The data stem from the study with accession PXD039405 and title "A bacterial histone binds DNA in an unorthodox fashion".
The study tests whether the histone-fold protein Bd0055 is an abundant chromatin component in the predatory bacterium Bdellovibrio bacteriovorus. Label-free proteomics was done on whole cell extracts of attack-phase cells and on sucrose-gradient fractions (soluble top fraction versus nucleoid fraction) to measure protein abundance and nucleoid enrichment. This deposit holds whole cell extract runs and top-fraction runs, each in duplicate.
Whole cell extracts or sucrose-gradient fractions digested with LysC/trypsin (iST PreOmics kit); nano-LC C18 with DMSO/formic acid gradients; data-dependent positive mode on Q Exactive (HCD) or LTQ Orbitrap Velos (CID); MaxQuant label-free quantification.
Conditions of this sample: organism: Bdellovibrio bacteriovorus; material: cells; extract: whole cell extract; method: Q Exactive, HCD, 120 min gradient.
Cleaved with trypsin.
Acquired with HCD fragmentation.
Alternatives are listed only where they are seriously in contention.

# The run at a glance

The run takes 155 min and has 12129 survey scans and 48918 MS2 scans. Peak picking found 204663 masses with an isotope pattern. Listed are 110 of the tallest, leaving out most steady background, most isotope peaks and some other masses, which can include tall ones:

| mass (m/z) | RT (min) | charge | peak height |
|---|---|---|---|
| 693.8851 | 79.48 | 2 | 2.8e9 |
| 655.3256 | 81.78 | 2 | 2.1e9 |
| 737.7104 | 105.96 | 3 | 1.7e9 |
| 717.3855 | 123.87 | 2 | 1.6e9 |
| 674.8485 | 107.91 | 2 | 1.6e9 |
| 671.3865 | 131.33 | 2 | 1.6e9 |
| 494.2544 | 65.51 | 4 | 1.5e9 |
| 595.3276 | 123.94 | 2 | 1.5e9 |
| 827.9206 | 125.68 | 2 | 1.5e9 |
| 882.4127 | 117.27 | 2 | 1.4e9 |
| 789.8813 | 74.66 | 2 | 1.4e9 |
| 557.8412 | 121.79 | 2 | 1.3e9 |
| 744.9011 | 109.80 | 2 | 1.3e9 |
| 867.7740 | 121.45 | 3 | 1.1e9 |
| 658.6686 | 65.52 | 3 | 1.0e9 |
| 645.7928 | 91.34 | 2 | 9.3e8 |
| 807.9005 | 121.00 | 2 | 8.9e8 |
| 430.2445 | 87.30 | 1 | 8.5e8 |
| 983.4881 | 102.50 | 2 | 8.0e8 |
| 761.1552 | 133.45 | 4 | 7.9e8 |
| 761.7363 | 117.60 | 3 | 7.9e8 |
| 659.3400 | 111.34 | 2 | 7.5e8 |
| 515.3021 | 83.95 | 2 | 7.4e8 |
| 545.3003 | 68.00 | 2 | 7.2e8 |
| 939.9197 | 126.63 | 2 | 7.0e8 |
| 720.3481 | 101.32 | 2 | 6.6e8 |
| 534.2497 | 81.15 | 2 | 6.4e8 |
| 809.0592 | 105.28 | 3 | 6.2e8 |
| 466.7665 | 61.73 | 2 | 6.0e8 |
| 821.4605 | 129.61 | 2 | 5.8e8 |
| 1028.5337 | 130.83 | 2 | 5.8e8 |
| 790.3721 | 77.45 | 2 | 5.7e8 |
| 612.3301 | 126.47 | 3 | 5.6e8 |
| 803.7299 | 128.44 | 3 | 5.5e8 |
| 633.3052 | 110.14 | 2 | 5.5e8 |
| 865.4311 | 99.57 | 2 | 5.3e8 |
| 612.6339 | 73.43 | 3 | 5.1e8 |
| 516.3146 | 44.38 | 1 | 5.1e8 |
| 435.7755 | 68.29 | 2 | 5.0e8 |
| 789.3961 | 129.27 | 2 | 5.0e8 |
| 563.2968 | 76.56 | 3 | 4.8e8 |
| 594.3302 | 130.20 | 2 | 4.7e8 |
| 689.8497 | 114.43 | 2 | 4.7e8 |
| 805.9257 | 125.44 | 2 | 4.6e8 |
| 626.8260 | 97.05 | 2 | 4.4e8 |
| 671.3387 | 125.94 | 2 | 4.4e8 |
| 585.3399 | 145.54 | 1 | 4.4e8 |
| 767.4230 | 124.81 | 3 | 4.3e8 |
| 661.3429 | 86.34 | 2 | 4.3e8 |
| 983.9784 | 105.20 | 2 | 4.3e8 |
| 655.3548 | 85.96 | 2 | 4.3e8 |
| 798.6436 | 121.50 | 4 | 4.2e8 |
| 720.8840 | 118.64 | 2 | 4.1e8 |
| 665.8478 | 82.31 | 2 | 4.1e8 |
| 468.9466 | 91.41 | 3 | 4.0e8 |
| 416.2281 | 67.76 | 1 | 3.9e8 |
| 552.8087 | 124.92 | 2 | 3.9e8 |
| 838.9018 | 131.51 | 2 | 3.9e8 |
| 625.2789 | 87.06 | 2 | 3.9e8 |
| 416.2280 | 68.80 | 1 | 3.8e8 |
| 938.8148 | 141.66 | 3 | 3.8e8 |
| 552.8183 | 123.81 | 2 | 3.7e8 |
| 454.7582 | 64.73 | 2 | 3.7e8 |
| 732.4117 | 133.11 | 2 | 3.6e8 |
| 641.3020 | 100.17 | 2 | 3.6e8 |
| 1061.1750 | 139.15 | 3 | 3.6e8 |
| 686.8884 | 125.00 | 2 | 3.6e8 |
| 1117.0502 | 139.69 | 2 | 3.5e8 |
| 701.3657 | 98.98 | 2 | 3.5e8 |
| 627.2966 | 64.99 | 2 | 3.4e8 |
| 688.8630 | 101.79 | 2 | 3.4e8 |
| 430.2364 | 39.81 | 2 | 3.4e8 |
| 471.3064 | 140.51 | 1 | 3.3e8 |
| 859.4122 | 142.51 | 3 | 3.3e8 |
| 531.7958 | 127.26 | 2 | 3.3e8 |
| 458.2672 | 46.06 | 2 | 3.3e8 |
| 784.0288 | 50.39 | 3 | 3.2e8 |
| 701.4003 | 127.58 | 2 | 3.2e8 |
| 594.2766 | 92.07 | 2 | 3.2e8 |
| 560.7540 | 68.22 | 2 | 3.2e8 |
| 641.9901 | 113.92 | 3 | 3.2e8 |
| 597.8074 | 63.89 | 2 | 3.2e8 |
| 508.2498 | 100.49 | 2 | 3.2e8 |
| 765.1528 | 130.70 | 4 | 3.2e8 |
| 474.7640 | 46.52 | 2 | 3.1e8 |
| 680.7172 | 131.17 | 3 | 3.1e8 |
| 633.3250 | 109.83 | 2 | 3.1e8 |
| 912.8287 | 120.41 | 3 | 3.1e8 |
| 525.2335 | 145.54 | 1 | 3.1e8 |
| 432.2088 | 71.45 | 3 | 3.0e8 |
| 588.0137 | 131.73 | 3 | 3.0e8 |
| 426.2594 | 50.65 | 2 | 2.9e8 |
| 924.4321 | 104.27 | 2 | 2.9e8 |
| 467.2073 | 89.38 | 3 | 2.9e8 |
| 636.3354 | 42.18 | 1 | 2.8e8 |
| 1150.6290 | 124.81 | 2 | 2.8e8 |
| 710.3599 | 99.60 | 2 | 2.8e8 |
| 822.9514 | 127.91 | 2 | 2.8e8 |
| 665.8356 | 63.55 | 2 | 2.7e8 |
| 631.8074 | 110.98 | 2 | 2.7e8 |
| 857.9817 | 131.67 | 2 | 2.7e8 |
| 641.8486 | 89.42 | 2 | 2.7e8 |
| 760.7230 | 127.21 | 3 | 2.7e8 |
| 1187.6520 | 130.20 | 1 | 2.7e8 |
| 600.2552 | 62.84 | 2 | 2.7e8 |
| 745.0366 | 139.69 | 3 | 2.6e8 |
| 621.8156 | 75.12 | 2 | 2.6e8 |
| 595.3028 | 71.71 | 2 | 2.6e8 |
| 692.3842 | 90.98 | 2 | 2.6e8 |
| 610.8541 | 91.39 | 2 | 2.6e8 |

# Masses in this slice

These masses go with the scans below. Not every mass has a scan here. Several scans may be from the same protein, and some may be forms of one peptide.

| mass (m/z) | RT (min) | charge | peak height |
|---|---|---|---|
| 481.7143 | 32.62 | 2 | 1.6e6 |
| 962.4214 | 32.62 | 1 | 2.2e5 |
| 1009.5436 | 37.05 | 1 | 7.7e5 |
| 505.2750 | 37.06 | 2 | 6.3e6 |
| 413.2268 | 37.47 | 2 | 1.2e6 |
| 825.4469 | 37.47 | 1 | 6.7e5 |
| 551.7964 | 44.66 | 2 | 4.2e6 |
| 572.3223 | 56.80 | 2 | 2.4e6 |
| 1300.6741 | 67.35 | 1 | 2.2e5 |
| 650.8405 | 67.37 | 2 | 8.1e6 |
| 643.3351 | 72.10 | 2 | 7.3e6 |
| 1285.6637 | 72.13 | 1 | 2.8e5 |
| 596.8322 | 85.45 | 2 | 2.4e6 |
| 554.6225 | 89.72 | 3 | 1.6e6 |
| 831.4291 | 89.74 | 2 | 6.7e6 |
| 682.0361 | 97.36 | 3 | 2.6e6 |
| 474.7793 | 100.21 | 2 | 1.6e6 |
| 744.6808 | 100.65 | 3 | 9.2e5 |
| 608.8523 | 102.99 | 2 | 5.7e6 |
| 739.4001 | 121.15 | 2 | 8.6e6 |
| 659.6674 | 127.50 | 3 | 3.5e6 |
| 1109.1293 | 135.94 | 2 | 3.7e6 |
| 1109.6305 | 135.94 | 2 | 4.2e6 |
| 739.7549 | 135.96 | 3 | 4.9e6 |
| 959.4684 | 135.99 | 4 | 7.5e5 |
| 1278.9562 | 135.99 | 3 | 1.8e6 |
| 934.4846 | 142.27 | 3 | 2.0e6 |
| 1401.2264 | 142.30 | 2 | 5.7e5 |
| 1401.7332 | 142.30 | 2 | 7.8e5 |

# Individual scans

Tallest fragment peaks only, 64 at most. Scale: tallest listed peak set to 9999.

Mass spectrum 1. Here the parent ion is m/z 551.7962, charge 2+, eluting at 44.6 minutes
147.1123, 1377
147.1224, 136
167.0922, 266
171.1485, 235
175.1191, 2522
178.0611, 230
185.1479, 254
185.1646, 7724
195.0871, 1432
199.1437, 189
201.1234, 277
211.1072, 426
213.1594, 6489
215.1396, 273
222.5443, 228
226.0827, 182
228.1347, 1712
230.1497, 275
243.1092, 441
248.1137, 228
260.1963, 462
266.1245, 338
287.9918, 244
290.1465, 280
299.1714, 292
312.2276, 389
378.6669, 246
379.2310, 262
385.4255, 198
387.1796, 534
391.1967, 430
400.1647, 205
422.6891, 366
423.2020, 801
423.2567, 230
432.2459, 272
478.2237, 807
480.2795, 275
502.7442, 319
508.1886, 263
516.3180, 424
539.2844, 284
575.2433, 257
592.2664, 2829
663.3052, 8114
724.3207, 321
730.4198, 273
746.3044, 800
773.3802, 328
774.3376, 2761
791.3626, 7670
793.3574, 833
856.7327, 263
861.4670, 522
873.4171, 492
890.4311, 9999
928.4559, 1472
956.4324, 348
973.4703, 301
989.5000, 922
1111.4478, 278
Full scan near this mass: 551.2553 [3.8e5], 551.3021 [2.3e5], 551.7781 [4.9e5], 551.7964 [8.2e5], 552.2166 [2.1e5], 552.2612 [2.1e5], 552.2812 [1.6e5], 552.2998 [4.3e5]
Marked peaks: y1 at 175.12, y2 at 290.15, y3 at 391.20, y4 at 478.22, y5 at 592.27, y6 at 663.31, y7 at 791.36, y8 at 890.43, y9 at 989.50, b2 at 213.16, b3 at 312.23, y5-NH3 at 575.24, y7-NH3 at 774.34, y7-H2O++ at 387.18, b4-NH3 at 423.26, a2 at 185.16, internal VV-CO at 171.15, internal VV at 199.14, internal VQ at 228.13, internal VQA at 299.17
Putative peptide: IVVQANSTDR
Estimated probability: 99%
Also possible: none

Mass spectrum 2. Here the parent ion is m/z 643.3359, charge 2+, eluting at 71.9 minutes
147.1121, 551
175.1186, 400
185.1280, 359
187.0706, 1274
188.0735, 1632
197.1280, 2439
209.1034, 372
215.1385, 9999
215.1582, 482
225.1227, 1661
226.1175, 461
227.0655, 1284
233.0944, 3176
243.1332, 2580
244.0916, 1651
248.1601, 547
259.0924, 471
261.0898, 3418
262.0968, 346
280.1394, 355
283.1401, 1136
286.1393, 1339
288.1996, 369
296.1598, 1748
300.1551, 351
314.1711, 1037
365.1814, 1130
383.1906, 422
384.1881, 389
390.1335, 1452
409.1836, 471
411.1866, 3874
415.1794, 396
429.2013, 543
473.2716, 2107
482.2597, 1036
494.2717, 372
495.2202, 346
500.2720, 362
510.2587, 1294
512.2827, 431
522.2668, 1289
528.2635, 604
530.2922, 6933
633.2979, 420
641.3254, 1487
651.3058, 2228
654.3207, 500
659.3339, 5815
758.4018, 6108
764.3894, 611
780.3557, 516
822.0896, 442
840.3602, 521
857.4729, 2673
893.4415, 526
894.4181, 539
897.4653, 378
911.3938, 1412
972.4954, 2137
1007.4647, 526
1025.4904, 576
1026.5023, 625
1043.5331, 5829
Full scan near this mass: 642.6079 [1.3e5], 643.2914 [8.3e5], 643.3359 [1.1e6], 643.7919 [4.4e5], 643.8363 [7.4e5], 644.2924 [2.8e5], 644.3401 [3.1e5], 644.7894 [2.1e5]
Marked peaks: y1 at 147.11, y2 at 248.16, y4 at 473.27, y5 at 530.29, y6 at 659.33, y7 at 758.40, y8 at 857.47, y9 at 972.50, y10 at 1043.53, y10++ at 522.27, b2 at 243.13, b3 at 314.17, b4 at 429.20, b5 at 528.26, y5-H2O at 512.28, y6-H2O at 641.33, y10-NH3 at 1026.50, b2-H2O at 225.12, b3-H2O at 296.16, b4-H2O at 411.19, b5-H2O at 510.26, a2 at 215.14, a5 at 500.27, internal IA at 185.13, internal AD at 187.07, internal PQ at 226.12, internal GPQ at 283.14, internal ADV at 286.14, internal IAD at 300.16, internal VEGP at 383.19, internal GPQT at 384.19
Putative peptide: EIADVVEGPQTK
Estimated probability: 99%
Also possible: none

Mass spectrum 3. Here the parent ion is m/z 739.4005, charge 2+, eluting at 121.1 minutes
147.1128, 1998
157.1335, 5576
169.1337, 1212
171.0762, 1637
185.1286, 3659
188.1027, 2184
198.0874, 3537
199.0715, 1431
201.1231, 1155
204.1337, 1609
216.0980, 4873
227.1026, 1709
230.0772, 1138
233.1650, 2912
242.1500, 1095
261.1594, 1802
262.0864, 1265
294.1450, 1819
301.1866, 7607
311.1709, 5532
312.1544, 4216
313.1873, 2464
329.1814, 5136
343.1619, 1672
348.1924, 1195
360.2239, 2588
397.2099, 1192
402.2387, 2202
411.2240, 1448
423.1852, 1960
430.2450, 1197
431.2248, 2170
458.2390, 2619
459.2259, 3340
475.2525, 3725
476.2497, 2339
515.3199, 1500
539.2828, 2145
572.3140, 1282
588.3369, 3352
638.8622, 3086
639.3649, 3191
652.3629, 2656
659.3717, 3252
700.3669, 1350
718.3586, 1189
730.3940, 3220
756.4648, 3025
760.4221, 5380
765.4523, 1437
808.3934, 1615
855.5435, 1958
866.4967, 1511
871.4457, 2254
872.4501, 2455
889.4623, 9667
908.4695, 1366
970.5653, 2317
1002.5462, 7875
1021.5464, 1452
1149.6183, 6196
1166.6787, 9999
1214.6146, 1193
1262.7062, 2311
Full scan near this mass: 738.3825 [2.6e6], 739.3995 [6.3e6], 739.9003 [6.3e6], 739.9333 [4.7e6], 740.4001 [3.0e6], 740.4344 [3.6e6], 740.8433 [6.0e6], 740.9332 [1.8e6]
Marked peaks: y1 at 147.11, y3 at 360.22, y4 at 475.25, y5 at 588.34, y6 at 659.37, y7 at 760.42, y8 at 889.46, y9 at 1002.55, y10 at 1149.62, y11 at 1262.71, b2 at 216.10, b3 at 329.18, b4 at 476.25, y8-H2O at 871.45, b2-H2O at 198.09, b2-NH3 at 199.07, b3-H2O at 311.17, b3-NH3 at 312.15, b4-H2O at 458.24, b4-NH3 at 459.23, b5-NH3 at 572.31, b6-H2O at 700.37, b8-H2O at 872.45, b11-H2O at 1214.61, a2 at 188.10, a3 at 301.19, p-H2O++ at 730.39, internal SL at 201.12, internal DN at 230.08, internal LF-CO at 233.17, internal LF at 261.16, internal IDN at 343.16, internal SLF at 348.19
Putative peptide: QSLFIETAIDNVK
Estimated probability: 99%
Also possible: none
Apparently also in the isolation window: AIQPVDVGAILTPGK, 2+, precursor 739.93. Ions: b2 at 185.13, y2 at 204.13, b3 at 313.19, y5 at 515.32, y8 at 756.46, y12 at 1166.68

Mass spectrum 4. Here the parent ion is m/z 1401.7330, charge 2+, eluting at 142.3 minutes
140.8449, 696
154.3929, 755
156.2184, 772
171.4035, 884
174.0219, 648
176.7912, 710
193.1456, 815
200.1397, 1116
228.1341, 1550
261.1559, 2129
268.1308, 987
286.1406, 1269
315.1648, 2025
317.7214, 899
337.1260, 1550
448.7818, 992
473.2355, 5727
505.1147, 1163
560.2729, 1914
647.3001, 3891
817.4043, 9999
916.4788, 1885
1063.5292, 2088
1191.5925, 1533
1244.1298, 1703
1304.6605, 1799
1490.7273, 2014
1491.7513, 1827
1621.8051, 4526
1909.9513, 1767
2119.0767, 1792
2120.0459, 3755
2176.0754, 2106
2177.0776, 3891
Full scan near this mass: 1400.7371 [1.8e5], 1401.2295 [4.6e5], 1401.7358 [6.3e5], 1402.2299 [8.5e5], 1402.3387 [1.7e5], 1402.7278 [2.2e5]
Marked peaks: y2 at 261.16, y4 at 473.24, y5 at 560.27, y6 at 647.30, y8 at 817.40, y9 at 916.48, y10 at 1063.53, y11 at 1191.59, y12 at 1304.66, y14 at 1490.73, y15 at 1621.81, y20 at 2119.08, y21 at 2176.08, y24++ at 1244.13, b2 at 228.13, b3 at 315.16, a2 at 200.14, internal SPT-H2O at 268.13, internal SPT at 286.14, y21 13C at 2177.08
Putative peptide: NISPTLGPISSIMGEIQFVGLSSPDNK at M+1
Estimated probability: 90%
Also possible: none

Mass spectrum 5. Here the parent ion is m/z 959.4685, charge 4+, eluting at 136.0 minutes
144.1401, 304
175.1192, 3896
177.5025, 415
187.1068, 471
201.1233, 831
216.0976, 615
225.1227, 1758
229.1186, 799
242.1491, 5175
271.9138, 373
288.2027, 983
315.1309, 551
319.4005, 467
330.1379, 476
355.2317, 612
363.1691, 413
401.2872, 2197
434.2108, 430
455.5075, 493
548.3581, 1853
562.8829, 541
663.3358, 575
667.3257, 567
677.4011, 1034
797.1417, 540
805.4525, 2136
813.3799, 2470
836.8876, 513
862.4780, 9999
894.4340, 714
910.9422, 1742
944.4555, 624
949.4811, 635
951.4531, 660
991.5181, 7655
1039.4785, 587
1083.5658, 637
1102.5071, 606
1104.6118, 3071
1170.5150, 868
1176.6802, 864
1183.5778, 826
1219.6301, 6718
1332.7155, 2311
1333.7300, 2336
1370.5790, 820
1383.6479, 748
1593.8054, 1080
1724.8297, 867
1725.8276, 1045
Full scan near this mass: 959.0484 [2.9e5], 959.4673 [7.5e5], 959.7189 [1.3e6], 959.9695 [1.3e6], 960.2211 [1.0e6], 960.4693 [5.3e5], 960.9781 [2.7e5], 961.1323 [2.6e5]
Marked peaks: y1 at 175.12, y2 at 288.20, y3 at 401.29, y4 at 548.36, y5 at 677.40, y6 at 805.45, y7 at 862.48, y8 at 991.52, y9 at 1104.61, y10 at 1219.63, y11 at 1332.72, y14 at 1593.81, b2 at 242.15, b3 at 355.23, b14++ at 813.38, b15 at 1724.83, b2-NH3 at 225.12, internal VS at 187.11, internal LS at 201.12, internal SQ at 216.10, internal EV at 229.12, internal EGQ at 315.13, internal SQN at 330.14, internal TGGF at 363.17, y11 13C at 1333.73, b15 13C at 1725.83
Putative peptide: LQLTMDEVEHNLSDVSQNSTGGFIDLEGQEFLIR
Estimated probability: 90%
Also possible: none

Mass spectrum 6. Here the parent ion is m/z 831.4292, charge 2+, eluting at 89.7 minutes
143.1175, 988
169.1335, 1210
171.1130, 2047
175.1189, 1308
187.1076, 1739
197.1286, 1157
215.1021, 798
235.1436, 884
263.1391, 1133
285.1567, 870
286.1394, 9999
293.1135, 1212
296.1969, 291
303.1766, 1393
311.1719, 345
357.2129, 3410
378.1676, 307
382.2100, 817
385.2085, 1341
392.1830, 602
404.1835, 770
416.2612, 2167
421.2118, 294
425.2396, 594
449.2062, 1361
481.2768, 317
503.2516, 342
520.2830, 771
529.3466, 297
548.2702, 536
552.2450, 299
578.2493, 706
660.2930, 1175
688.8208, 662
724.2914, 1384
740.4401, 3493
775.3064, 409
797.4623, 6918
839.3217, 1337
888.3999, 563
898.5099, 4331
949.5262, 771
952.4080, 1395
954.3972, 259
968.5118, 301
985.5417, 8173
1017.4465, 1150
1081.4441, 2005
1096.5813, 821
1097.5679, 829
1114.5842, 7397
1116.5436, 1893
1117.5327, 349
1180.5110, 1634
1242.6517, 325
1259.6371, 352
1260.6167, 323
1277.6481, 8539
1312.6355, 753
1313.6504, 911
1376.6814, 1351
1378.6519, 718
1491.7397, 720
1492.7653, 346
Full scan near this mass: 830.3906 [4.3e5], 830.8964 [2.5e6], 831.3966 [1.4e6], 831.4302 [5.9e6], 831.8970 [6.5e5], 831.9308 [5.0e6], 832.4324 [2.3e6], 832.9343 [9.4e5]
Marked peaks: y1 at 175.12, y2 at 303.18, y3 at 416.26, y4 at 529.35, y6 at 740.44, y7 at 797.46, y8 at 898.51, y9 at 985.54, y10 at 1114.58, y11 at 1277.65, y13 at 1491.74, b2 at 171.11, b3 at 286.14, b4 at 385.21, b5 at 548.27, y9-NH3 at 968.51, y10-H2O at 1096.58, y10-NH3 at 1097.57, y11-H2O at 1259.64, y11-NH3 at 1260.62, a2 at 143.12, a4 at 357.21, internal DV-CO at 187.11, internal DV at 215.10, internal VY-CO at 235.14, internal VY at 263.14, internal YE at 293.11, internal DVY at 378.17, internal VYE at 392.18, internal ADVY at 449.21
Putative peptide: VADVYESTGPNIIQR
Estimated probability: 99%
Also possible: none
Apparently also in the isolation window: VANPVVELDGDEM[Oxidation]TR, 2+, precursor 830.90. Ions: b3 at 285.16, b4 at 382.21, b5 at 481.28, y4 at 552.25, y6 at 724.29, y7 at 839.32, y8 at 952.41, y9 at 1081.44, y10 at 1180.51

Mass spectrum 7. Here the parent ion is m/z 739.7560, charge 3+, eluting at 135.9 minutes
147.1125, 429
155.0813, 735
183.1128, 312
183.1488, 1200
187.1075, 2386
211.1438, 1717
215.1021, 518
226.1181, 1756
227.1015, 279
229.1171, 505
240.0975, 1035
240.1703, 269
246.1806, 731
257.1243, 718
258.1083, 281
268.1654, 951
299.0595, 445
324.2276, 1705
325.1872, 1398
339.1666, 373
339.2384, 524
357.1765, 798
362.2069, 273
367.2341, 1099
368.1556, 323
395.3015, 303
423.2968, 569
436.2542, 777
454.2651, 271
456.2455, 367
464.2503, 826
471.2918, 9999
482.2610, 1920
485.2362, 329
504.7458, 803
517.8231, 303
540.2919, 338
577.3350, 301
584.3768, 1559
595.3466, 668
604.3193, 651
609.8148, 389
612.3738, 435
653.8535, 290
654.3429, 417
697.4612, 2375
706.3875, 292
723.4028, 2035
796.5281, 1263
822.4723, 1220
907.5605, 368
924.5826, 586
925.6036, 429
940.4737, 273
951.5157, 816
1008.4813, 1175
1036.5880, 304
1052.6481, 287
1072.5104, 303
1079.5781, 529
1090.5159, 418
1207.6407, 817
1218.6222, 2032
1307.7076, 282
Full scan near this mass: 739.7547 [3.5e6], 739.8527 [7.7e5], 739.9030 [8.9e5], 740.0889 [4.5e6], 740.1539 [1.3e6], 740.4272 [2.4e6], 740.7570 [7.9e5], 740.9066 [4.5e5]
Marked peaks: y1 at 147.11, y2 at 246.18, y4 at 471.29, y5 at 584.38, y6 at 697.46, y7 at 796.53, y8 at 924.58, y9 at 1052.65, b2 at 215.10, b5 at 482.26, y4-NH3 at 454.27, y8-NH3 at 907.56, b5-H2O at 464.25, a2 at 187.11, internal PG at 155.08, internal IP-CO at 183.15, internal IP at 211.14, internal PQ at 226.12, internal DL at 229.12, internal EQ-H2O at 240.10, internal QQ at 257.12, internal EQ at 258.11, internal PGL at 268.17, internal LIP at 324.23, internal PQV at 325.19, internal DLQ at 357.18, internal VPGL at 367.23, internal VLIP at 423.30, internal VDLQ at 456.25, internal QVEQ at 485.24, internal PGLVDL at 595.35
Putative peptide: DVPGLVDLQVEQQVLIPQVK
Estimated probability: 99%
Also possible: none

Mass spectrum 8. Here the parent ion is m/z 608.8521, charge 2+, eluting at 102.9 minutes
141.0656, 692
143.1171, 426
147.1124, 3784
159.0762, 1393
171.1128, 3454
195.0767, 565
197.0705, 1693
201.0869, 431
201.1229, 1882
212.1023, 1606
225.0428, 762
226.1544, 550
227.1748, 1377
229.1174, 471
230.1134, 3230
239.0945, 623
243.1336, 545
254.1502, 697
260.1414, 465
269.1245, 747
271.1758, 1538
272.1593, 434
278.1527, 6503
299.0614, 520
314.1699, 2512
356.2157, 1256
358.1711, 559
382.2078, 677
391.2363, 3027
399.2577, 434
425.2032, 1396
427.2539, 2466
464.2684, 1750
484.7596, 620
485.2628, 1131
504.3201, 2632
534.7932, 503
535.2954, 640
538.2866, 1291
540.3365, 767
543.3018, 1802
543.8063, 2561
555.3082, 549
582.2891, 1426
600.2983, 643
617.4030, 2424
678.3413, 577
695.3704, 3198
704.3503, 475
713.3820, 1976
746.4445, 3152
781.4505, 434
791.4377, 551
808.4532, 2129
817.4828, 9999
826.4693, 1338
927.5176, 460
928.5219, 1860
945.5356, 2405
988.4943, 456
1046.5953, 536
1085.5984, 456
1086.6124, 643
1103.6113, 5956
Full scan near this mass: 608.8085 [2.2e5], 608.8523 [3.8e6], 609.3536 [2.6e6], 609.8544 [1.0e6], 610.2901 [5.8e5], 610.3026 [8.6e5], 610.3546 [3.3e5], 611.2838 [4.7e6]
Marked peaks: y1 at 147.11, y2 at 278.15, y3 at 391.24, y4 at 504.32, y5 at 617.40, y6 at 746.44, y7 at 817.48, y8 at 945.54, y9 at 1046.60, y10 at 1103.61, b2 at 171.11, b3 at 272.16, b6 at 600.30, b7 at 713.38, b8 at 826.47, y2-H2O at 260.14, y8-NH3 at 928.52, y8-H2O++ at 464.27, y10-H2O at 1085.60, y10-H2O++ at 543.30, b3-H2O at 254.15, b4-H2O at 382.21, b6-H2O at 582.29, b7-H2O at 695.37, b8-H2O at 808.45, a2 at 143.12, internal GT-H2O at 141.07, internal GT at 159.08, internal AE at 201.09, internal TQ-H2O at 212.10, internal LL at 227.17, internal TQ at 230.11, internal EL at 243.13, internal AEL at 314.17, internal ELL at 356.22, internal GTQA at 358.17, internal AELL at 427.25
Putative peptide: IGTQAELLIMK
Estimated probability: 99%
Also possible: none

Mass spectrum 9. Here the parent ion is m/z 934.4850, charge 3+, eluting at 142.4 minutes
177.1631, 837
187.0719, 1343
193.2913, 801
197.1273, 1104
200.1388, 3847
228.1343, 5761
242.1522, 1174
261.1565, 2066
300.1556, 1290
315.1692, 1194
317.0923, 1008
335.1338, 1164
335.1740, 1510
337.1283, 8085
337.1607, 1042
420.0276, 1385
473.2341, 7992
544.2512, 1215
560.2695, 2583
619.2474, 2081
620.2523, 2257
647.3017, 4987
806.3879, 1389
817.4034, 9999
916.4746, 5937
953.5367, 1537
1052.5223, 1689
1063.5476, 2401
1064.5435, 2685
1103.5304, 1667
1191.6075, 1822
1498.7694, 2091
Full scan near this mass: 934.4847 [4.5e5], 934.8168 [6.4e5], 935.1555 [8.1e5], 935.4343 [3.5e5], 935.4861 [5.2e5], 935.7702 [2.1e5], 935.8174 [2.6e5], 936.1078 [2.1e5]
Marked peaks: y2 at 261.16, y4 at 473.23, y5 at 560.27, y6 at 647.30, y8 at 817.40, y9 at 916.47, y10 at 1063.55, y11 at 1191.61, b2 at 228.13, b3 at 315.17, a2 at 200.14, internal GE at 187.07, internal IQ at 242.15, internal GEI at 300.16, y10 13C at 1064.54
Putative peptide: NISPTLGPISSIMGEIQFVGLSSPDNK
Estimated probability: 90%
Also possible: none

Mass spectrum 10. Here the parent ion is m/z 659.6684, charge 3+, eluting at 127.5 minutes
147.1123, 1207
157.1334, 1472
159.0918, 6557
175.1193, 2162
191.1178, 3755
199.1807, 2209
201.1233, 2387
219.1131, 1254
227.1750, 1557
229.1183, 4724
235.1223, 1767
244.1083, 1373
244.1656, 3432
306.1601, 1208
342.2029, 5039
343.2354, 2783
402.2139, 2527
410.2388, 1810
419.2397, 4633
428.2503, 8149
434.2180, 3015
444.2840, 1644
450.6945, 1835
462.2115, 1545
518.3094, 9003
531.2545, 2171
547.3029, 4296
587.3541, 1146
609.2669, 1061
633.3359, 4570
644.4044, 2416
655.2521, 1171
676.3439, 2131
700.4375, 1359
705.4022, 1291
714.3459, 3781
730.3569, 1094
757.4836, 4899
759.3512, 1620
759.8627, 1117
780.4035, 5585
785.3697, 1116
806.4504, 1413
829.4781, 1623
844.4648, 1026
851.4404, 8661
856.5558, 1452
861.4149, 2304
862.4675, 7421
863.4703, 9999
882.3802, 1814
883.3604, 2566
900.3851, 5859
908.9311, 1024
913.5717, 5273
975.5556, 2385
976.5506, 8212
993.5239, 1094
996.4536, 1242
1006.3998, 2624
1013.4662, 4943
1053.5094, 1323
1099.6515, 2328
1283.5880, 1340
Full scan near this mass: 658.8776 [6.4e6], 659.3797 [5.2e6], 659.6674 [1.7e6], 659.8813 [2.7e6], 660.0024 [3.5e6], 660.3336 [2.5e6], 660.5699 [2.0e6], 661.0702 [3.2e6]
Marked peaks: y1 at 175.12, y3 at 419.24, y4 at 518.31, y5 at 633.34, y6 at 780.40, y7 at 851.44, b7 at 900.39, b7++ at 450.69, b8 at 1013.47, y3-NH3 at 402.21, b5-NH3 at 655.25, b7-H2O at 882.38, b7-NH3 at 883.36, internal IDL at 342.20
Putative peptide: QYHNEIDLIAFDVPFR
Estimated probability: 99%
Also possible: none

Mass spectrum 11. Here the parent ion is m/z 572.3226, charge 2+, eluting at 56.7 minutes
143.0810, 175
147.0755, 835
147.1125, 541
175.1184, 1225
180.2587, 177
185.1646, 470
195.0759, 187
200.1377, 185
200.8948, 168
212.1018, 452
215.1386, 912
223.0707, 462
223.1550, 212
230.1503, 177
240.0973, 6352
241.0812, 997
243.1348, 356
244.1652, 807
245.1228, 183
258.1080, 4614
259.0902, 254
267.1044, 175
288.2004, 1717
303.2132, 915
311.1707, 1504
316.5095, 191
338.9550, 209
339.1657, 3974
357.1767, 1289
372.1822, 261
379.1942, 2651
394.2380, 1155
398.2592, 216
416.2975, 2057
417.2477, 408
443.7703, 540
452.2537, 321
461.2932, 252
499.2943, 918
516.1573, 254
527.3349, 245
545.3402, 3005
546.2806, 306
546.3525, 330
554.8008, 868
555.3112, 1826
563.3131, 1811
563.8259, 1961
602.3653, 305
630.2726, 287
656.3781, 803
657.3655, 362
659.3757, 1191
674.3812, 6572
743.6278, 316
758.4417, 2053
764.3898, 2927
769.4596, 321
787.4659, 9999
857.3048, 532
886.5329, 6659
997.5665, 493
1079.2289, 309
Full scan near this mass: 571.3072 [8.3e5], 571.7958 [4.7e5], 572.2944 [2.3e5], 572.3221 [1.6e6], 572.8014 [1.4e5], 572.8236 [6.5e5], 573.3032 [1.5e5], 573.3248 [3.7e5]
Marked peaks: y1 at 147.11, y2 at 303.21, y3 at 416.30, y4 at 545.34, y5 at 674.38, y6 at 787.47, y6++ at 394.24, y7 at 886.53, y7++ at 443.77, b2 at 258.11, b3 at 357.18, y5-H2O at 656.38, y6-H2O at 769.46, y8-NH3 at 997.57, b2-H2O at 240.10, b2-NH3 at 241.08, b3-H2O at 339.17, b4-H2O at 452.25, p-H2O++ at 563.31, internal LE-CO at 215.14, internal LE at 243.13, internal EE at 259.09
Putative peptide: EQVLEEIRK
Estimated probability: 99%
Also possible: none

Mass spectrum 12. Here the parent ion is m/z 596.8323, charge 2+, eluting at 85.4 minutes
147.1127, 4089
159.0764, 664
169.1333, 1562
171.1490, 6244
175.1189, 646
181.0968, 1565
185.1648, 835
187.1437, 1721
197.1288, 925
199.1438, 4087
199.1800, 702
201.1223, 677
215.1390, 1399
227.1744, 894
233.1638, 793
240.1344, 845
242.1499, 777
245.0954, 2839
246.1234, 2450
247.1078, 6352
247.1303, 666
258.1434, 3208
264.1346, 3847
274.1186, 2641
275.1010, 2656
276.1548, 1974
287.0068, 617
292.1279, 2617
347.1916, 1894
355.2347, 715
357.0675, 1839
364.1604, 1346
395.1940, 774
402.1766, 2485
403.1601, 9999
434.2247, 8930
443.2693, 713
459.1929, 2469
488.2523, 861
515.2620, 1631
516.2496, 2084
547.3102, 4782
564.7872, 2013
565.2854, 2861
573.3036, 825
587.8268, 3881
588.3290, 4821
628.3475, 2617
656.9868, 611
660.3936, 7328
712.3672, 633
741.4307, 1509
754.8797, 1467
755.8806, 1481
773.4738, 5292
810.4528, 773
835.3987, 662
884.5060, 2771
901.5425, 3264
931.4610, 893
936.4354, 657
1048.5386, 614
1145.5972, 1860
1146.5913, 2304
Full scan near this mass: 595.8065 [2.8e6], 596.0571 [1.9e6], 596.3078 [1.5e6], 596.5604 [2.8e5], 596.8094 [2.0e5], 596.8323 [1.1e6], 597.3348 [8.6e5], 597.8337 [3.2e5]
Marked peaks: y1 at 147.11, y2 at 276.15, y3 at 347.19, y4 at 434.22, y5 at 547.31, y6 at 660.39, y7 at 773.47, y8 at 901.54, b2 at 292.13, y2-H2O at 258.14, y8-NH3 at 884.51, b2-H2O at 274.12, b2-NH3 at 275.10, b3-H2O at 402.18, b3-NH3 at 403.16, b4-H2O at 515.26, b4-NH3 at 516.25, b5-H2O at 628.35, b6-H2O at 741.43, a2 at 264.13, p-H2O++ at 587.83, internal SA at 159.08, internal IL-CO at 199.18, internal IS at 201.12, internal IL at 227.17, internal QI at 242.15, internal QIL at 355.23, p-H2O++ 13C at 588.33
Putative peptide: QYQILISAEK
Estimated probability: 99%
Also possible: none

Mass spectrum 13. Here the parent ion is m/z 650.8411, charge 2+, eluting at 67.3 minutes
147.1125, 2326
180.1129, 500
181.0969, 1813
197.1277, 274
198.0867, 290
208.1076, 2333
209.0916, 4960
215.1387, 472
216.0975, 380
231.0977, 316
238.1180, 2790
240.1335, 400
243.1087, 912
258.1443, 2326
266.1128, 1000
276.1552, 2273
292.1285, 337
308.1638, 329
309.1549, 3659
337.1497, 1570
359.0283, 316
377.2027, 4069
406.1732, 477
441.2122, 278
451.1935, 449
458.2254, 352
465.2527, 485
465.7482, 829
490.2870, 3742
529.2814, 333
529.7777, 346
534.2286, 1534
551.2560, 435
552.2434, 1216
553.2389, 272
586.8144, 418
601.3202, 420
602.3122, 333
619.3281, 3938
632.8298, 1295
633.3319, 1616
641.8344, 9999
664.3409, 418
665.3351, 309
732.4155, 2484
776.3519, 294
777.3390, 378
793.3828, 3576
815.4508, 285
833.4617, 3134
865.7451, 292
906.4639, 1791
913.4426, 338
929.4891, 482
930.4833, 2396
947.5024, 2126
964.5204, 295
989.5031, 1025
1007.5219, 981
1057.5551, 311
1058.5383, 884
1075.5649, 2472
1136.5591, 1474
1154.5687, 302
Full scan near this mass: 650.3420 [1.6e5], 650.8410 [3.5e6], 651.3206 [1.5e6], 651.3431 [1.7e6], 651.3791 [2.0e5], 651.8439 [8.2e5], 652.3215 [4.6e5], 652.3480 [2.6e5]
Marked peaks: y1 at 147.11, y2 at 276.16, y3 at 377.20, y4 at 490.29, y5 at 619.33, y6 at 732.42, y7 at 833.46, y8 at 947.50, y10 at 1075.56, y11++ at 586.81, b11 at 1154.57, y2-H2O at 258.14, y5-H2O at 601.32, y7-H2O at 815.45, y8-H2O at 929.49, y8-NH3 at 930.48, y8-H2O++ at 465.25, y8-NH3++ at 465.75, y10-H2O at 1057.56, y10-NH3 at 1058.54, y10-H2O++ at 529.28, y10-NH3++ at 529.78, b2-H2O at 208.11, b2-NH3 at 209.09, b3-NH3 at 266.11, b4-NH3 at 337.15, b5-NH3 at 451.19, b6-H2O at 551.26, b6-NH3 at 552.24, b7-H2O at 664.34, b8-H2O at 793.38, b9-H2O at 906.46, b10-H2O at 1007.52, b11-H2O at 1136.56, p-H2O++ at 641.83, internal TL-H2O at 197.13, internal NT-H2O at 198.09, internal TL at 215.14, internal NT at 216.10, internal TE at 231.10, internal GAN at 243.11, internal PGANT at 441.21, internal NTLE at 458.23
Putative peptide: QPGANTLELTEK
Estimated probability: 99%
Also possible: none

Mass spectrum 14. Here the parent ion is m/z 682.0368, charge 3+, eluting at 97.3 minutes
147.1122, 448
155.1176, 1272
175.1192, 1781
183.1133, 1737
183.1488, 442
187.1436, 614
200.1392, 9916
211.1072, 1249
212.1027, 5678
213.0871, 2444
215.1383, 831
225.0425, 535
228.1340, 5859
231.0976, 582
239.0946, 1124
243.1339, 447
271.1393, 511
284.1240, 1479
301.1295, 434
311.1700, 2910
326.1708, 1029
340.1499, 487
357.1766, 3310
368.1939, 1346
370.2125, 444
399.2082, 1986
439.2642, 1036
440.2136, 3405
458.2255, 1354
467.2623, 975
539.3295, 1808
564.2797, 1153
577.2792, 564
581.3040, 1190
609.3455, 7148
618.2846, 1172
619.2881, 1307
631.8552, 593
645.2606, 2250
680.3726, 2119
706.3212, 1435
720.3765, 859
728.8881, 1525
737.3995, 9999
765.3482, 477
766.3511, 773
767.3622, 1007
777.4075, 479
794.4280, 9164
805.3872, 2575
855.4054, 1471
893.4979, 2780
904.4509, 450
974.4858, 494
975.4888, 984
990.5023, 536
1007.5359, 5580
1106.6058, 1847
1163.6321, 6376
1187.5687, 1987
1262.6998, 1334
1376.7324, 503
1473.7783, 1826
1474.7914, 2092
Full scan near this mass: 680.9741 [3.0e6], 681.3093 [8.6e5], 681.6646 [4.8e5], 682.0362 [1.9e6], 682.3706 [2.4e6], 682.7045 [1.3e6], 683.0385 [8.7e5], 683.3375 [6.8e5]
Marked peaks: y1 at 175.12, y3 at 399.21, y5 at 609.35, y6 at 737.40, y7 at 794.43, y8 at 893.50, y9 at 1007.54, y10 at 1106.61, y11 at 1163.63, y12 at 1262.70, y12++ at 631.86, y13 at 1376.73, y14 at 1473.78, b2 at 228.13, b3 at 357.18, b4 at 458.23, y6-NH3 at 720.38, y7-NH3 at 777.41, y9-NH3 at 990.50, y13-NH3++ at 680.37, y14-NH3++ at 728.89, b2-NH3 at 211.11, b3-NH3 at 340.15, b4-H2O at 440.21, a2 at 200.14, internal TI-CO at 187.14, internal PN at 212.10, internal ET-H2O at 213.09, internal TI at 215.14, internal ET at 231.10, internal LE at 243.13, internal NVG at 271.14, internal PNV at 311.17, internal PNVG at 368.19, internal PNVGV at 467.26, internal PNVGVN at 581.30, y14 13C at 1474.79
Putative peptide: NLETIPNVGVNVGQPISHR
Estimated probability: 99%
Also possible: none

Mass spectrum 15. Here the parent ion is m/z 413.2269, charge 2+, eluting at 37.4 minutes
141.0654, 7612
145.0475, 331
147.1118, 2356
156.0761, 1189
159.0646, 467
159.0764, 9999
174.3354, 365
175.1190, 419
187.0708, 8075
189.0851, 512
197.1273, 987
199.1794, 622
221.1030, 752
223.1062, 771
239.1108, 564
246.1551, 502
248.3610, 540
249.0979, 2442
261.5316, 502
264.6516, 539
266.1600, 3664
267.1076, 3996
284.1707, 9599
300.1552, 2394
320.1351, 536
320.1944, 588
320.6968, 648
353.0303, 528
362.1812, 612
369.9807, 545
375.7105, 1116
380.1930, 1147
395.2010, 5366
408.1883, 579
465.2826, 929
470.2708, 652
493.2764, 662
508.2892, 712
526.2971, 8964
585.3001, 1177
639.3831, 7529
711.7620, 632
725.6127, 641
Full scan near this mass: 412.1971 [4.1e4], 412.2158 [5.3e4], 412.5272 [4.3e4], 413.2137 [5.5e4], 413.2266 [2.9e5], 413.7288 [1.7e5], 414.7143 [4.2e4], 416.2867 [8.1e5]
Marked peaks: y1 at 147.11, y2 at 284.17, y4 at 526.30, y5 at 639.38, y5++ at 320.19, b2 at 187.07, b3 at 300.16, y2-H2O at 266.16, y3-H2O at 395.20, y4-H2O at 508.29, y6-H2O++ at 375.71, a2 at 159.08, internal EH-H2O at 249.10, internal EH at 267.11, internal LEH-H2O at 362.18, internal LEH at 380.19, internal LLEH at 493.28
Putative peptide: GELLEHK
Estimated probability: 95%
Also possible: none

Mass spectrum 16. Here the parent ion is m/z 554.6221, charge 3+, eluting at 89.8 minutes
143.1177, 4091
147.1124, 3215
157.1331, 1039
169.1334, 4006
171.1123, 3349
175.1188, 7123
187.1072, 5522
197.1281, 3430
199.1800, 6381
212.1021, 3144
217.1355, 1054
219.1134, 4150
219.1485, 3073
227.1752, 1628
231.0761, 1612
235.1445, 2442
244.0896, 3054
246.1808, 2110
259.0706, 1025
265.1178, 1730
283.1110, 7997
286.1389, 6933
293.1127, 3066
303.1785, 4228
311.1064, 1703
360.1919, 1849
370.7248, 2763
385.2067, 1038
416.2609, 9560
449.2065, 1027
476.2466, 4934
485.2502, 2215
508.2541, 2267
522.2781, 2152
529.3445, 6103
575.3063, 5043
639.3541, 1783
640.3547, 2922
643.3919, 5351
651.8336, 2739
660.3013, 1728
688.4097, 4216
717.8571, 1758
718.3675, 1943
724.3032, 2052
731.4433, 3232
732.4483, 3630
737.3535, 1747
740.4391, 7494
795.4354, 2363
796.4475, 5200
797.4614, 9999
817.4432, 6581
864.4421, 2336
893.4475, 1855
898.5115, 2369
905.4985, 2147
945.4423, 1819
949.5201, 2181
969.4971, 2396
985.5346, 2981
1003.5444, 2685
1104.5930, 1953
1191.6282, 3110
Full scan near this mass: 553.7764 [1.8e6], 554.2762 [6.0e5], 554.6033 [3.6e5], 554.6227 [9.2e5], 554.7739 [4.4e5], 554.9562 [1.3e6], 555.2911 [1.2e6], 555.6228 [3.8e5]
The same neutral mass as scan 6, at another charge and at about the same time. The peaks in common include scan 6's y1, y2, y3, y4, y6, y7, y8 and y9.
Marked peaks: y1 at 175.12, y2 at 303.18, y3 at 416.26, y4 at 529.34, y5 at 643.39, y6 at 740.44, y6++ at 370.72, y7 at 797.46, y8 at 898.51, y9 at 985.53, b2 at 171.11, b3 at 286.14, b4 at 385.21, a2 at 143.12
Putative peptide: VADVYESTGPNIIQR
Estimated probability: 99%
Also possible: none

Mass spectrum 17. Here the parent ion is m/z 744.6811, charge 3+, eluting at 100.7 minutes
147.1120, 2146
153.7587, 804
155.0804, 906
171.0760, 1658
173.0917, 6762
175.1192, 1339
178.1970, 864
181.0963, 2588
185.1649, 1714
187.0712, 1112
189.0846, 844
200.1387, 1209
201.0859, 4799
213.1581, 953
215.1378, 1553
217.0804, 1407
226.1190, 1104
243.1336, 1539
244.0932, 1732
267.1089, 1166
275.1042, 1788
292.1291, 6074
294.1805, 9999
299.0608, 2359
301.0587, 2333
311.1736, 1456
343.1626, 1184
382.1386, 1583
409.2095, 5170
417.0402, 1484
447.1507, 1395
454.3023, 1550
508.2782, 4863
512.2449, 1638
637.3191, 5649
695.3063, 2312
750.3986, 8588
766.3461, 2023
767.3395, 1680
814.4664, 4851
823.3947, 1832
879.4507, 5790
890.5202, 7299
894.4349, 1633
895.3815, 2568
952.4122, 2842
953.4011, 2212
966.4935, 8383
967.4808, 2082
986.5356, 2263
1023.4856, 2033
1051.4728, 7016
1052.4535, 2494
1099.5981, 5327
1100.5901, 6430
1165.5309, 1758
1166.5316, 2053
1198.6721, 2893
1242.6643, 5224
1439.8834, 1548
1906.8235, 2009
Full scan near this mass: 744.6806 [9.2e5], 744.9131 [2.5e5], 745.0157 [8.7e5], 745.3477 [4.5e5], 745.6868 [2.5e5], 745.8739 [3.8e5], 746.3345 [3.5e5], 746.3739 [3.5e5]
Marked peaks: y1 at 147.11, y2 at 294.18, y3 at 409.21, y4 at 508.28, y5 at 637.32, y6 at 750.40, y7 at 879.45, y8 at 966.49, b2 at 201.09, b6 at 695.31, b7 at 766.35, b8 at 895.38, b9 at 952.41, b10 at 1051.47, b11 at 1165.53, a2 at 173.09, internal EG at 187.07, internal EL-CO at 215.14, internal SE at 217.08, internal EL at 243.13, internal EH at 267.11, internal DEH at 382.14, b11 13C at 1166.53
Putative peptide: AELDEHAEGVNTSEIEVDFK
Estimated probability: 99%
Also possible: none

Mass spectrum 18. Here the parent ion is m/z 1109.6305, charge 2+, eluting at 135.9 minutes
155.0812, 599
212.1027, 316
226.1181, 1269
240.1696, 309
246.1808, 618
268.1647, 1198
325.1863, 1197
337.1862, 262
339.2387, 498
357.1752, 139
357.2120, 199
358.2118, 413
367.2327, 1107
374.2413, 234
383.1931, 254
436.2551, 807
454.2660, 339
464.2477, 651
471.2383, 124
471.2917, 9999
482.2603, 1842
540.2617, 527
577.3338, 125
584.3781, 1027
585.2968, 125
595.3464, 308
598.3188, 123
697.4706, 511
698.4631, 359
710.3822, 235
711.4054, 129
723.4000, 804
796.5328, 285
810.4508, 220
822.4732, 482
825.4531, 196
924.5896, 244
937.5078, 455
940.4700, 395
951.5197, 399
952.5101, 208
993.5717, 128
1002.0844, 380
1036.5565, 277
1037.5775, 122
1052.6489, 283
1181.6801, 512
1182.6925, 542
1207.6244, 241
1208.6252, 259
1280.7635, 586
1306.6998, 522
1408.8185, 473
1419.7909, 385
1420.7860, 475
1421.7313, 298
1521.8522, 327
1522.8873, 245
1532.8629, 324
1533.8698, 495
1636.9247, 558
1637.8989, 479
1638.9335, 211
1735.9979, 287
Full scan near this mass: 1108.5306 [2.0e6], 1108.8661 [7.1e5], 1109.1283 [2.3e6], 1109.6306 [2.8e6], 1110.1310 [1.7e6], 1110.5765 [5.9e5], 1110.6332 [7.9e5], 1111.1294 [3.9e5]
Marked peaks: y2 at 246.18, y3 at 374.24, y4 at 471.29, y5 at 584.38, y6 at 697.47, y7 at 796.53, y8 at 924.59, y9 at 1052.65, y10 at 1181.68, y11 at 1280.76, y12 at 1408.82, y14 at 1636.92, y15 at 1736.00, y18++ at 1002.08, b5 at 482.26, b9 at 937.51, b10 at 1036.56, b13 at 1421.73, y3-NH3 at 357.21, y4-NH3 at 454.27, y14-NH3++ at 810.45, y18-NH3++ at 993.57, b5-H2O at 464.25, internal PG at 155.08, internal PQ at 226.12, internal PGL at 268.16, internal PQV at 325.19, internal DLQ at 357.18, internal VPGL at 367.23, internal PGLVDL at 595.35, y10 13C at 1182.69
Putative peptide: DVPGLVDLQVEQQVLIPQVK at M+1
Estimated probability: 99%
Also possible: none

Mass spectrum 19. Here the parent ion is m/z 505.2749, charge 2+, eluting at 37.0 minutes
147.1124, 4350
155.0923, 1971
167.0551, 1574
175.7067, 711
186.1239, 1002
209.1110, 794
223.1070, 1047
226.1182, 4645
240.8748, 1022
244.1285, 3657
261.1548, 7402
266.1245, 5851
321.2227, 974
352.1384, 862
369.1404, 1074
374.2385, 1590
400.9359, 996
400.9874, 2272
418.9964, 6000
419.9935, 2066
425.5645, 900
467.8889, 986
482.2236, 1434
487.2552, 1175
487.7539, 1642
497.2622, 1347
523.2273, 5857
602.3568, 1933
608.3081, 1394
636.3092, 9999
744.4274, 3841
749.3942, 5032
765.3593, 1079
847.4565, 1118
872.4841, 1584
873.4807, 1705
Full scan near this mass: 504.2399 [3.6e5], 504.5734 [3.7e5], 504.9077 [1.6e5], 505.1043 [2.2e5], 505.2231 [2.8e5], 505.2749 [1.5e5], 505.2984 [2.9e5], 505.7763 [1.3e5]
Marked peaks: y1 at 147.11, y2 at 261.15, y3 at 374.24, y6 at 744.43, y7 at 872.48, b2 at 266.12, b4 at 523.23, b5 at 636.31, b6 at 749.39, y2-NH3 at 244.13, y7 13C at 873.48
Putative peptide: HQEQLLNK
Estimated probability: 99%
Also possible: none

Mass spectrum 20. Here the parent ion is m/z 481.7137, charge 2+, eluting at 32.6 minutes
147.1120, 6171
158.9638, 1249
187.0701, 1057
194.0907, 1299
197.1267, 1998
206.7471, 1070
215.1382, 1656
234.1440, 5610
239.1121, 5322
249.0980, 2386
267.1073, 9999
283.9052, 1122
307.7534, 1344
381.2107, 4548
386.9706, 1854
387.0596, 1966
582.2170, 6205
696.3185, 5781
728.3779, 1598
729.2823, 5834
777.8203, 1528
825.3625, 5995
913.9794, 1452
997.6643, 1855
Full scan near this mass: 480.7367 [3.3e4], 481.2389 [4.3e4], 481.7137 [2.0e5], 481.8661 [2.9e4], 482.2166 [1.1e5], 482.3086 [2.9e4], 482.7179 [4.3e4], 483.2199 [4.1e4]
Marked peaks: y1 at 147.11, y2 at 234.14, y3 at 381.21, y6 at 696.32, y7 at 825.36, b2 at 267.11, b5 at 582.22, b6 at 729.28, b2-H2O at 249.10, a2 at 239.11, internal EG at 187.07
Putative peptide: HEGEEFSK
Estimated probability: 99%
Also possible: none

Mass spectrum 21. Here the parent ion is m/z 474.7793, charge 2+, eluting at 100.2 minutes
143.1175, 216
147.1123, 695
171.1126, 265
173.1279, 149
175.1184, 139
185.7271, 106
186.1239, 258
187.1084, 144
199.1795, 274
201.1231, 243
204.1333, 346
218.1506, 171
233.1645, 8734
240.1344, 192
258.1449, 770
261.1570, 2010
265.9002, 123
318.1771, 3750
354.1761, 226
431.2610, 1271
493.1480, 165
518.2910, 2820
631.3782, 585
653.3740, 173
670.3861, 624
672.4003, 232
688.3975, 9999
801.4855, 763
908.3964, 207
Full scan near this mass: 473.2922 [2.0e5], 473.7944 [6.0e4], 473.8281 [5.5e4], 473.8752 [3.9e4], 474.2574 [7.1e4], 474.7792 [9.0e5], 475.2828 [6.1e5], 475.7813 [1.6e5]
Marked peaks: y1 at 147.11, y2 at 204.13, y9 at 801.49, b2 at 261.16, b3 at 318.18, b4 at 431.26, b5 at 518.29, b6 at 631.38, b7 at 688.40, y2-H2O at 186.12, y2-NH3 at 187.11, b7-H2O at 670.39, a2 at 233.16, internal IG-CO at 143.12, internal IG at 171.11, internal LS-CO at 173.13, internal LS at 201.12, internal GLS-H2O at 240.13, internal GLS at 258.14
Putative peptide: FIGLSLGGGK
Estimated probability: 99%
Also possible: none

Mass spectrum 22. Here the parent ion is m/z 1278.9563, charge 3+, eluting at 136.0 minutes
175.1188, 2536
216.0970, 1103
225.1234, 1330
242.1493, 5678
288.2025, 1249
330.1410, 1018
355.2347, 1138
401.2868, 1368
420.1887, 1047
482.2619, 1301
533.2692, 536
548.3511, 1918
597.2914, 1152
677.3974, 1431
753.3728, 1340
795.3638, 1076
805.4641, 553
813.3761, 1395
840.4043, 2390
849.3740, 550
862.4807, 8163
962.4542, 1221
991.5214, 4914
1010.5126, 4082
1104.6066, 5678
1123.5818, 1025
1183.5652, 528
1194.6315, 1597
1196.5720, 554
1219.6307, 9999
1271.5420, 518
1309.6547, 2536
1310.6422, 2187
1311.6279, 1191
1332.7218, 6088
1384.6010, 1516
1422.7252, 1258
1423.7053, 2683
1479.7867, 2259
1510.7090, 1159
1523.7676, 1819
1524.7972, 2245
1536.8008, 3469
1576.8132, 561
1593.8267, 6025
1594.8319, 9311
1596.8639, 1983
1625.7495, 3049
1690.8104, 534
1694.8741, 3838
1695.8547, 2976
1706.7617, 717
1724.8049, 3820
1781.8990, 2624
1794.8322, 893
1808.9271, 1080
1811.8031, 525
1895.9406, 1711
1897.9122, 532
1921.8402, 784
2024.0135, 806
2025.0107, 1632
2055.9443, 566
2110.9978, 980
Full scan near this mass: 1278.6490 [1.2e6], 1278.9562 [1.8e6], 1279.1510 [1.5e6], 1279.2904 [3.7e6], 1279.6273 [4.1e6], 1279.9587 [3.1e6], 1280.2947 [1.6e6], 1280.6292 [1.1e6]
Same neutral mass as scan 5, at another charge and at about the same time. Shared peaks include that scan's y5, y6, y7, y8, y9, y10, y11 and y14.
Marked peaks: y1 at 175.12, y2 at 288.20, y3 at 401.29, y4 at 548.35, y5 at 677.40, y6 at 805.46, y7 at 862.48, y8 at 991.52, y9 at 1104.61, y10 at 1219.63, y11 at 1332.72, y12 at 1479.79, y13 at 1536.80, y14 at 1593.83, y15 at 1694.87, y16 at 1781.90, y17 at 1895.94, y18 at 2024.01, b2 at 242.15, b3 at 355.23, b10 at 1196.57, b12 at 1423.71, b13 at 1510.71, b14 at 1625.75, b14++ at 813.38, b15 at 1724.80, y14-NH3 at 1576.81, y24-NH3++ at 1311.63, b2-NH3 at 225.12, b16-NH3 at 1794.83, internal SQ at 216.10, internal SQN at 330.14, y14 13C at 1594.83, y18 13C at 2025.01
Putative peptide: LQLTMDEVEHNLSDVSQNSTGGFIDLEGQEFLIR
Estimated probability: 99%
Also possible: none

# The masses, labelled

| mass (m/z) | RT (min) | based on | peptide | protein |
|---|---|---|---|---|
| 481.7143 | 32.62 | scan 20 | HEGEEFSK | Cation efflux system protein, AcrB/AcrD/AcrF family protein (Q6ML00) |
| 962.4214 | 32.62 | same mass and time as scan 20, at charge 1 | HEGEEFSK | Cation efflux system protein, AcrB/AcrD/AcrF family protein (Q6ML00) |
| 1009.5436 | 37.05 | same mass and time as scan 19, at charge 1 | HQEQLLNK | Cation efflux system protein, AcrB/AcrD/AcrF family protein (Q6ML00) |
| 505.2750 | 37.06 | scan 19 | HQEQLLNK | Cation efflux system protein, AcrB/AcrD/AcrF family protein (Q6ML00) |
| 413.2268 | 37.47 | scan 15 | GELLEHK | Cation efflux system protein, AcrB/AcrD/AcrF family protein (Q6ML00) |
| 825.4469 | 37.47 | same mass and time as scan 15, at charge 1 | GELLEHK | Cation efflux system protein, AcrB/AcrD/AcrF family protein (Q6ML00) |
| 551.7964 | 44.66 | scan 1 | IVVQANSTDR | Cation efflux system protein, AcrB/AcrD/AcrF family protein (Q6ML00) |
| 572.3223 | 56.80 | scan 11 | EQVLEEIRK | Cation efflux system protein, AcrB/AcrD/AcrF family protein (Q6ML00) |
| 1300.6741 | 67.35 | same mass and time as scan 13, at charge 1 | QPGANTLELTEK | Cation efflux system protein, AcrB/AcrD/AcrF family protein (Q6ML00) |
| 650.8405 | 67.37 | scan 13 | QPGANTLELTEK | Cation efflux system protein, AcrB/AcrD/AcrF family protein (Q6ML00) |
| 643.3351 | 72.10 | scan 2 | EIADVVEGPQTK | Cation efflux system protein, AcrB/AcrD/AcrF family protein (Q6ML00) |
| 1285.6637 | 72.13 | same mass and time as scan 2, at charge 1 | EIADVVEGPQTK | Cation efflux system protein, AcrB/AcrD/AcrF family protein (Q6ML00) |
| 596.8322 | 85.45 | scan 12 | QYQILISAEK | Cation efflux system protein, AcrB/AcrD/AcrF family protein (Q6ML00) |
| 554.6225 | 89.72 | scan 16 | VADVYESTGPNIIQR | Cation efflux system protein, AcrB/AcrD/AcrF family protein (Q6ML00) |
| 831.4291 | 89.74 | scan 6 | VADVYESTGPNIIQR | Cation efflux system protein, AcrB/AcrD/AcrF family protein (Q6ML00) |
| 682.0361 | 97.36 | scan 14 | NLETIPNVGVNVGQPISHR | Cation efflux system protein, AcrB/AcrD/AcrF family protein (Q6ML00) |
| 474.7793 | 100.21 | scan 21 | FIGLSLGGGK | DUF429 domain-containing protein (Q6MP38) |
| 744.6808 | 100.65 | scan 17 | AELDEHAEGVNTSEIEVDFK | Cation efflux system protein, AcrB/AcrD/AcrF family protein (Q6ML00) |
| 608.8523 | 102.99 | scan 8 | IGTQAELLIMK | Cation efflux system protein, AcrB/AcrD/AcrF family protein (Q6ML00) |
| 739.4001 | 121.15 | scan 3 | QSLFIETAIDNVK | Cation efflux system protein, AcrB/AcrD/AcrF family protein (Q6ML00) |
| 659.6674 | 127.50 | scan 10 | QYHNEIDLIAFDVPFR | DUF429 domain-containing protein (Q6MP38) |
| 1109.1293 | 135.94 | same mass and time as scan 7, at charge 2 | DVPGLVDLQVEQQVLIPQVK | Cation efflux system protein, AcrB/AcrD/AcrF family protein (Q6ML00) |
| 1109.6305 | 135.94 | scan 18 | DVPGLVDLQVEQQVLIPQVK at M+1 | Cation efflux system protein, AcrB/AcrD/AcrF family protein (Q6ML00) |
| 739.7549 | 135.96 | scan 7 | DVPGLVDLQVEQQVLIPQVK | Cation efflux system protein, AcrB/AcrD/AcrF family protein (Q6ML00) |
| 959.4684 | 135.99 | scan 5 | LQLTMDEVEHNLSDVSQNSTGGFIDLEGQEFLIR | Cation efflux system protein, AcrB/AcrD/AcrF family protein (Q6ML00) |
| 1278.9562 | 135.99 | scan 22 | LQLTMDEVEHNLSDVSQNSTGGFIDLEGQEFLIR | Cation efflux system protein, AcrB/AcrD/AcrF family protein (Q6ML00) |
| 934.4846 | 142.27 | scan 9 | NISPTLGPISSIMGEIQFVGLSSPDNK | Cation efflux system protein, AcrB/AcrD/AcrF family protein (Q6ML00) |
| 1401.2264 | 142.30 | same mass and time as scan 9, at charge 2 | NISPTLGPISSIMGEIQFVGLSSPDNK | Cation efflux system protein, AcrB/AcrD/AcrF family protein (Q6ML00) |
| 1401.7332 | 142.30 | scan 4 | NISPTLGPISSIMGEIQFVGLSSPDNK at M+1 | Cation efflux system protein, AcrB/AcrD/AcrF family protein (Q6ML00) |

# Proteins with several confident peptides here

- Scans 1, 2, 3, 4, 5, 6, 7, 8, 9, 11, 12, 13, 14, 15, 16, 17, 18, 19, 20 and 22: 16 peptides of Cation efflux system protein, AcrB/AcrD/AcrF family protein (Bd2226, Q6ML00). These scans cover residues 93-119, 155-164, 168-201, 229-240, 259-270, 295-307, 471-477, 488-495, 552-562, 576-595, 602-629, 666-685, 762-776, 783-792 and 915-922 of its 1010 residues.
- Scans 10 and 21: 2 peptides of DUF429 domain-containing protein (Bd1028, Q6MP38). These scans cover residues 44-53 and 98-113 of its 312 residues.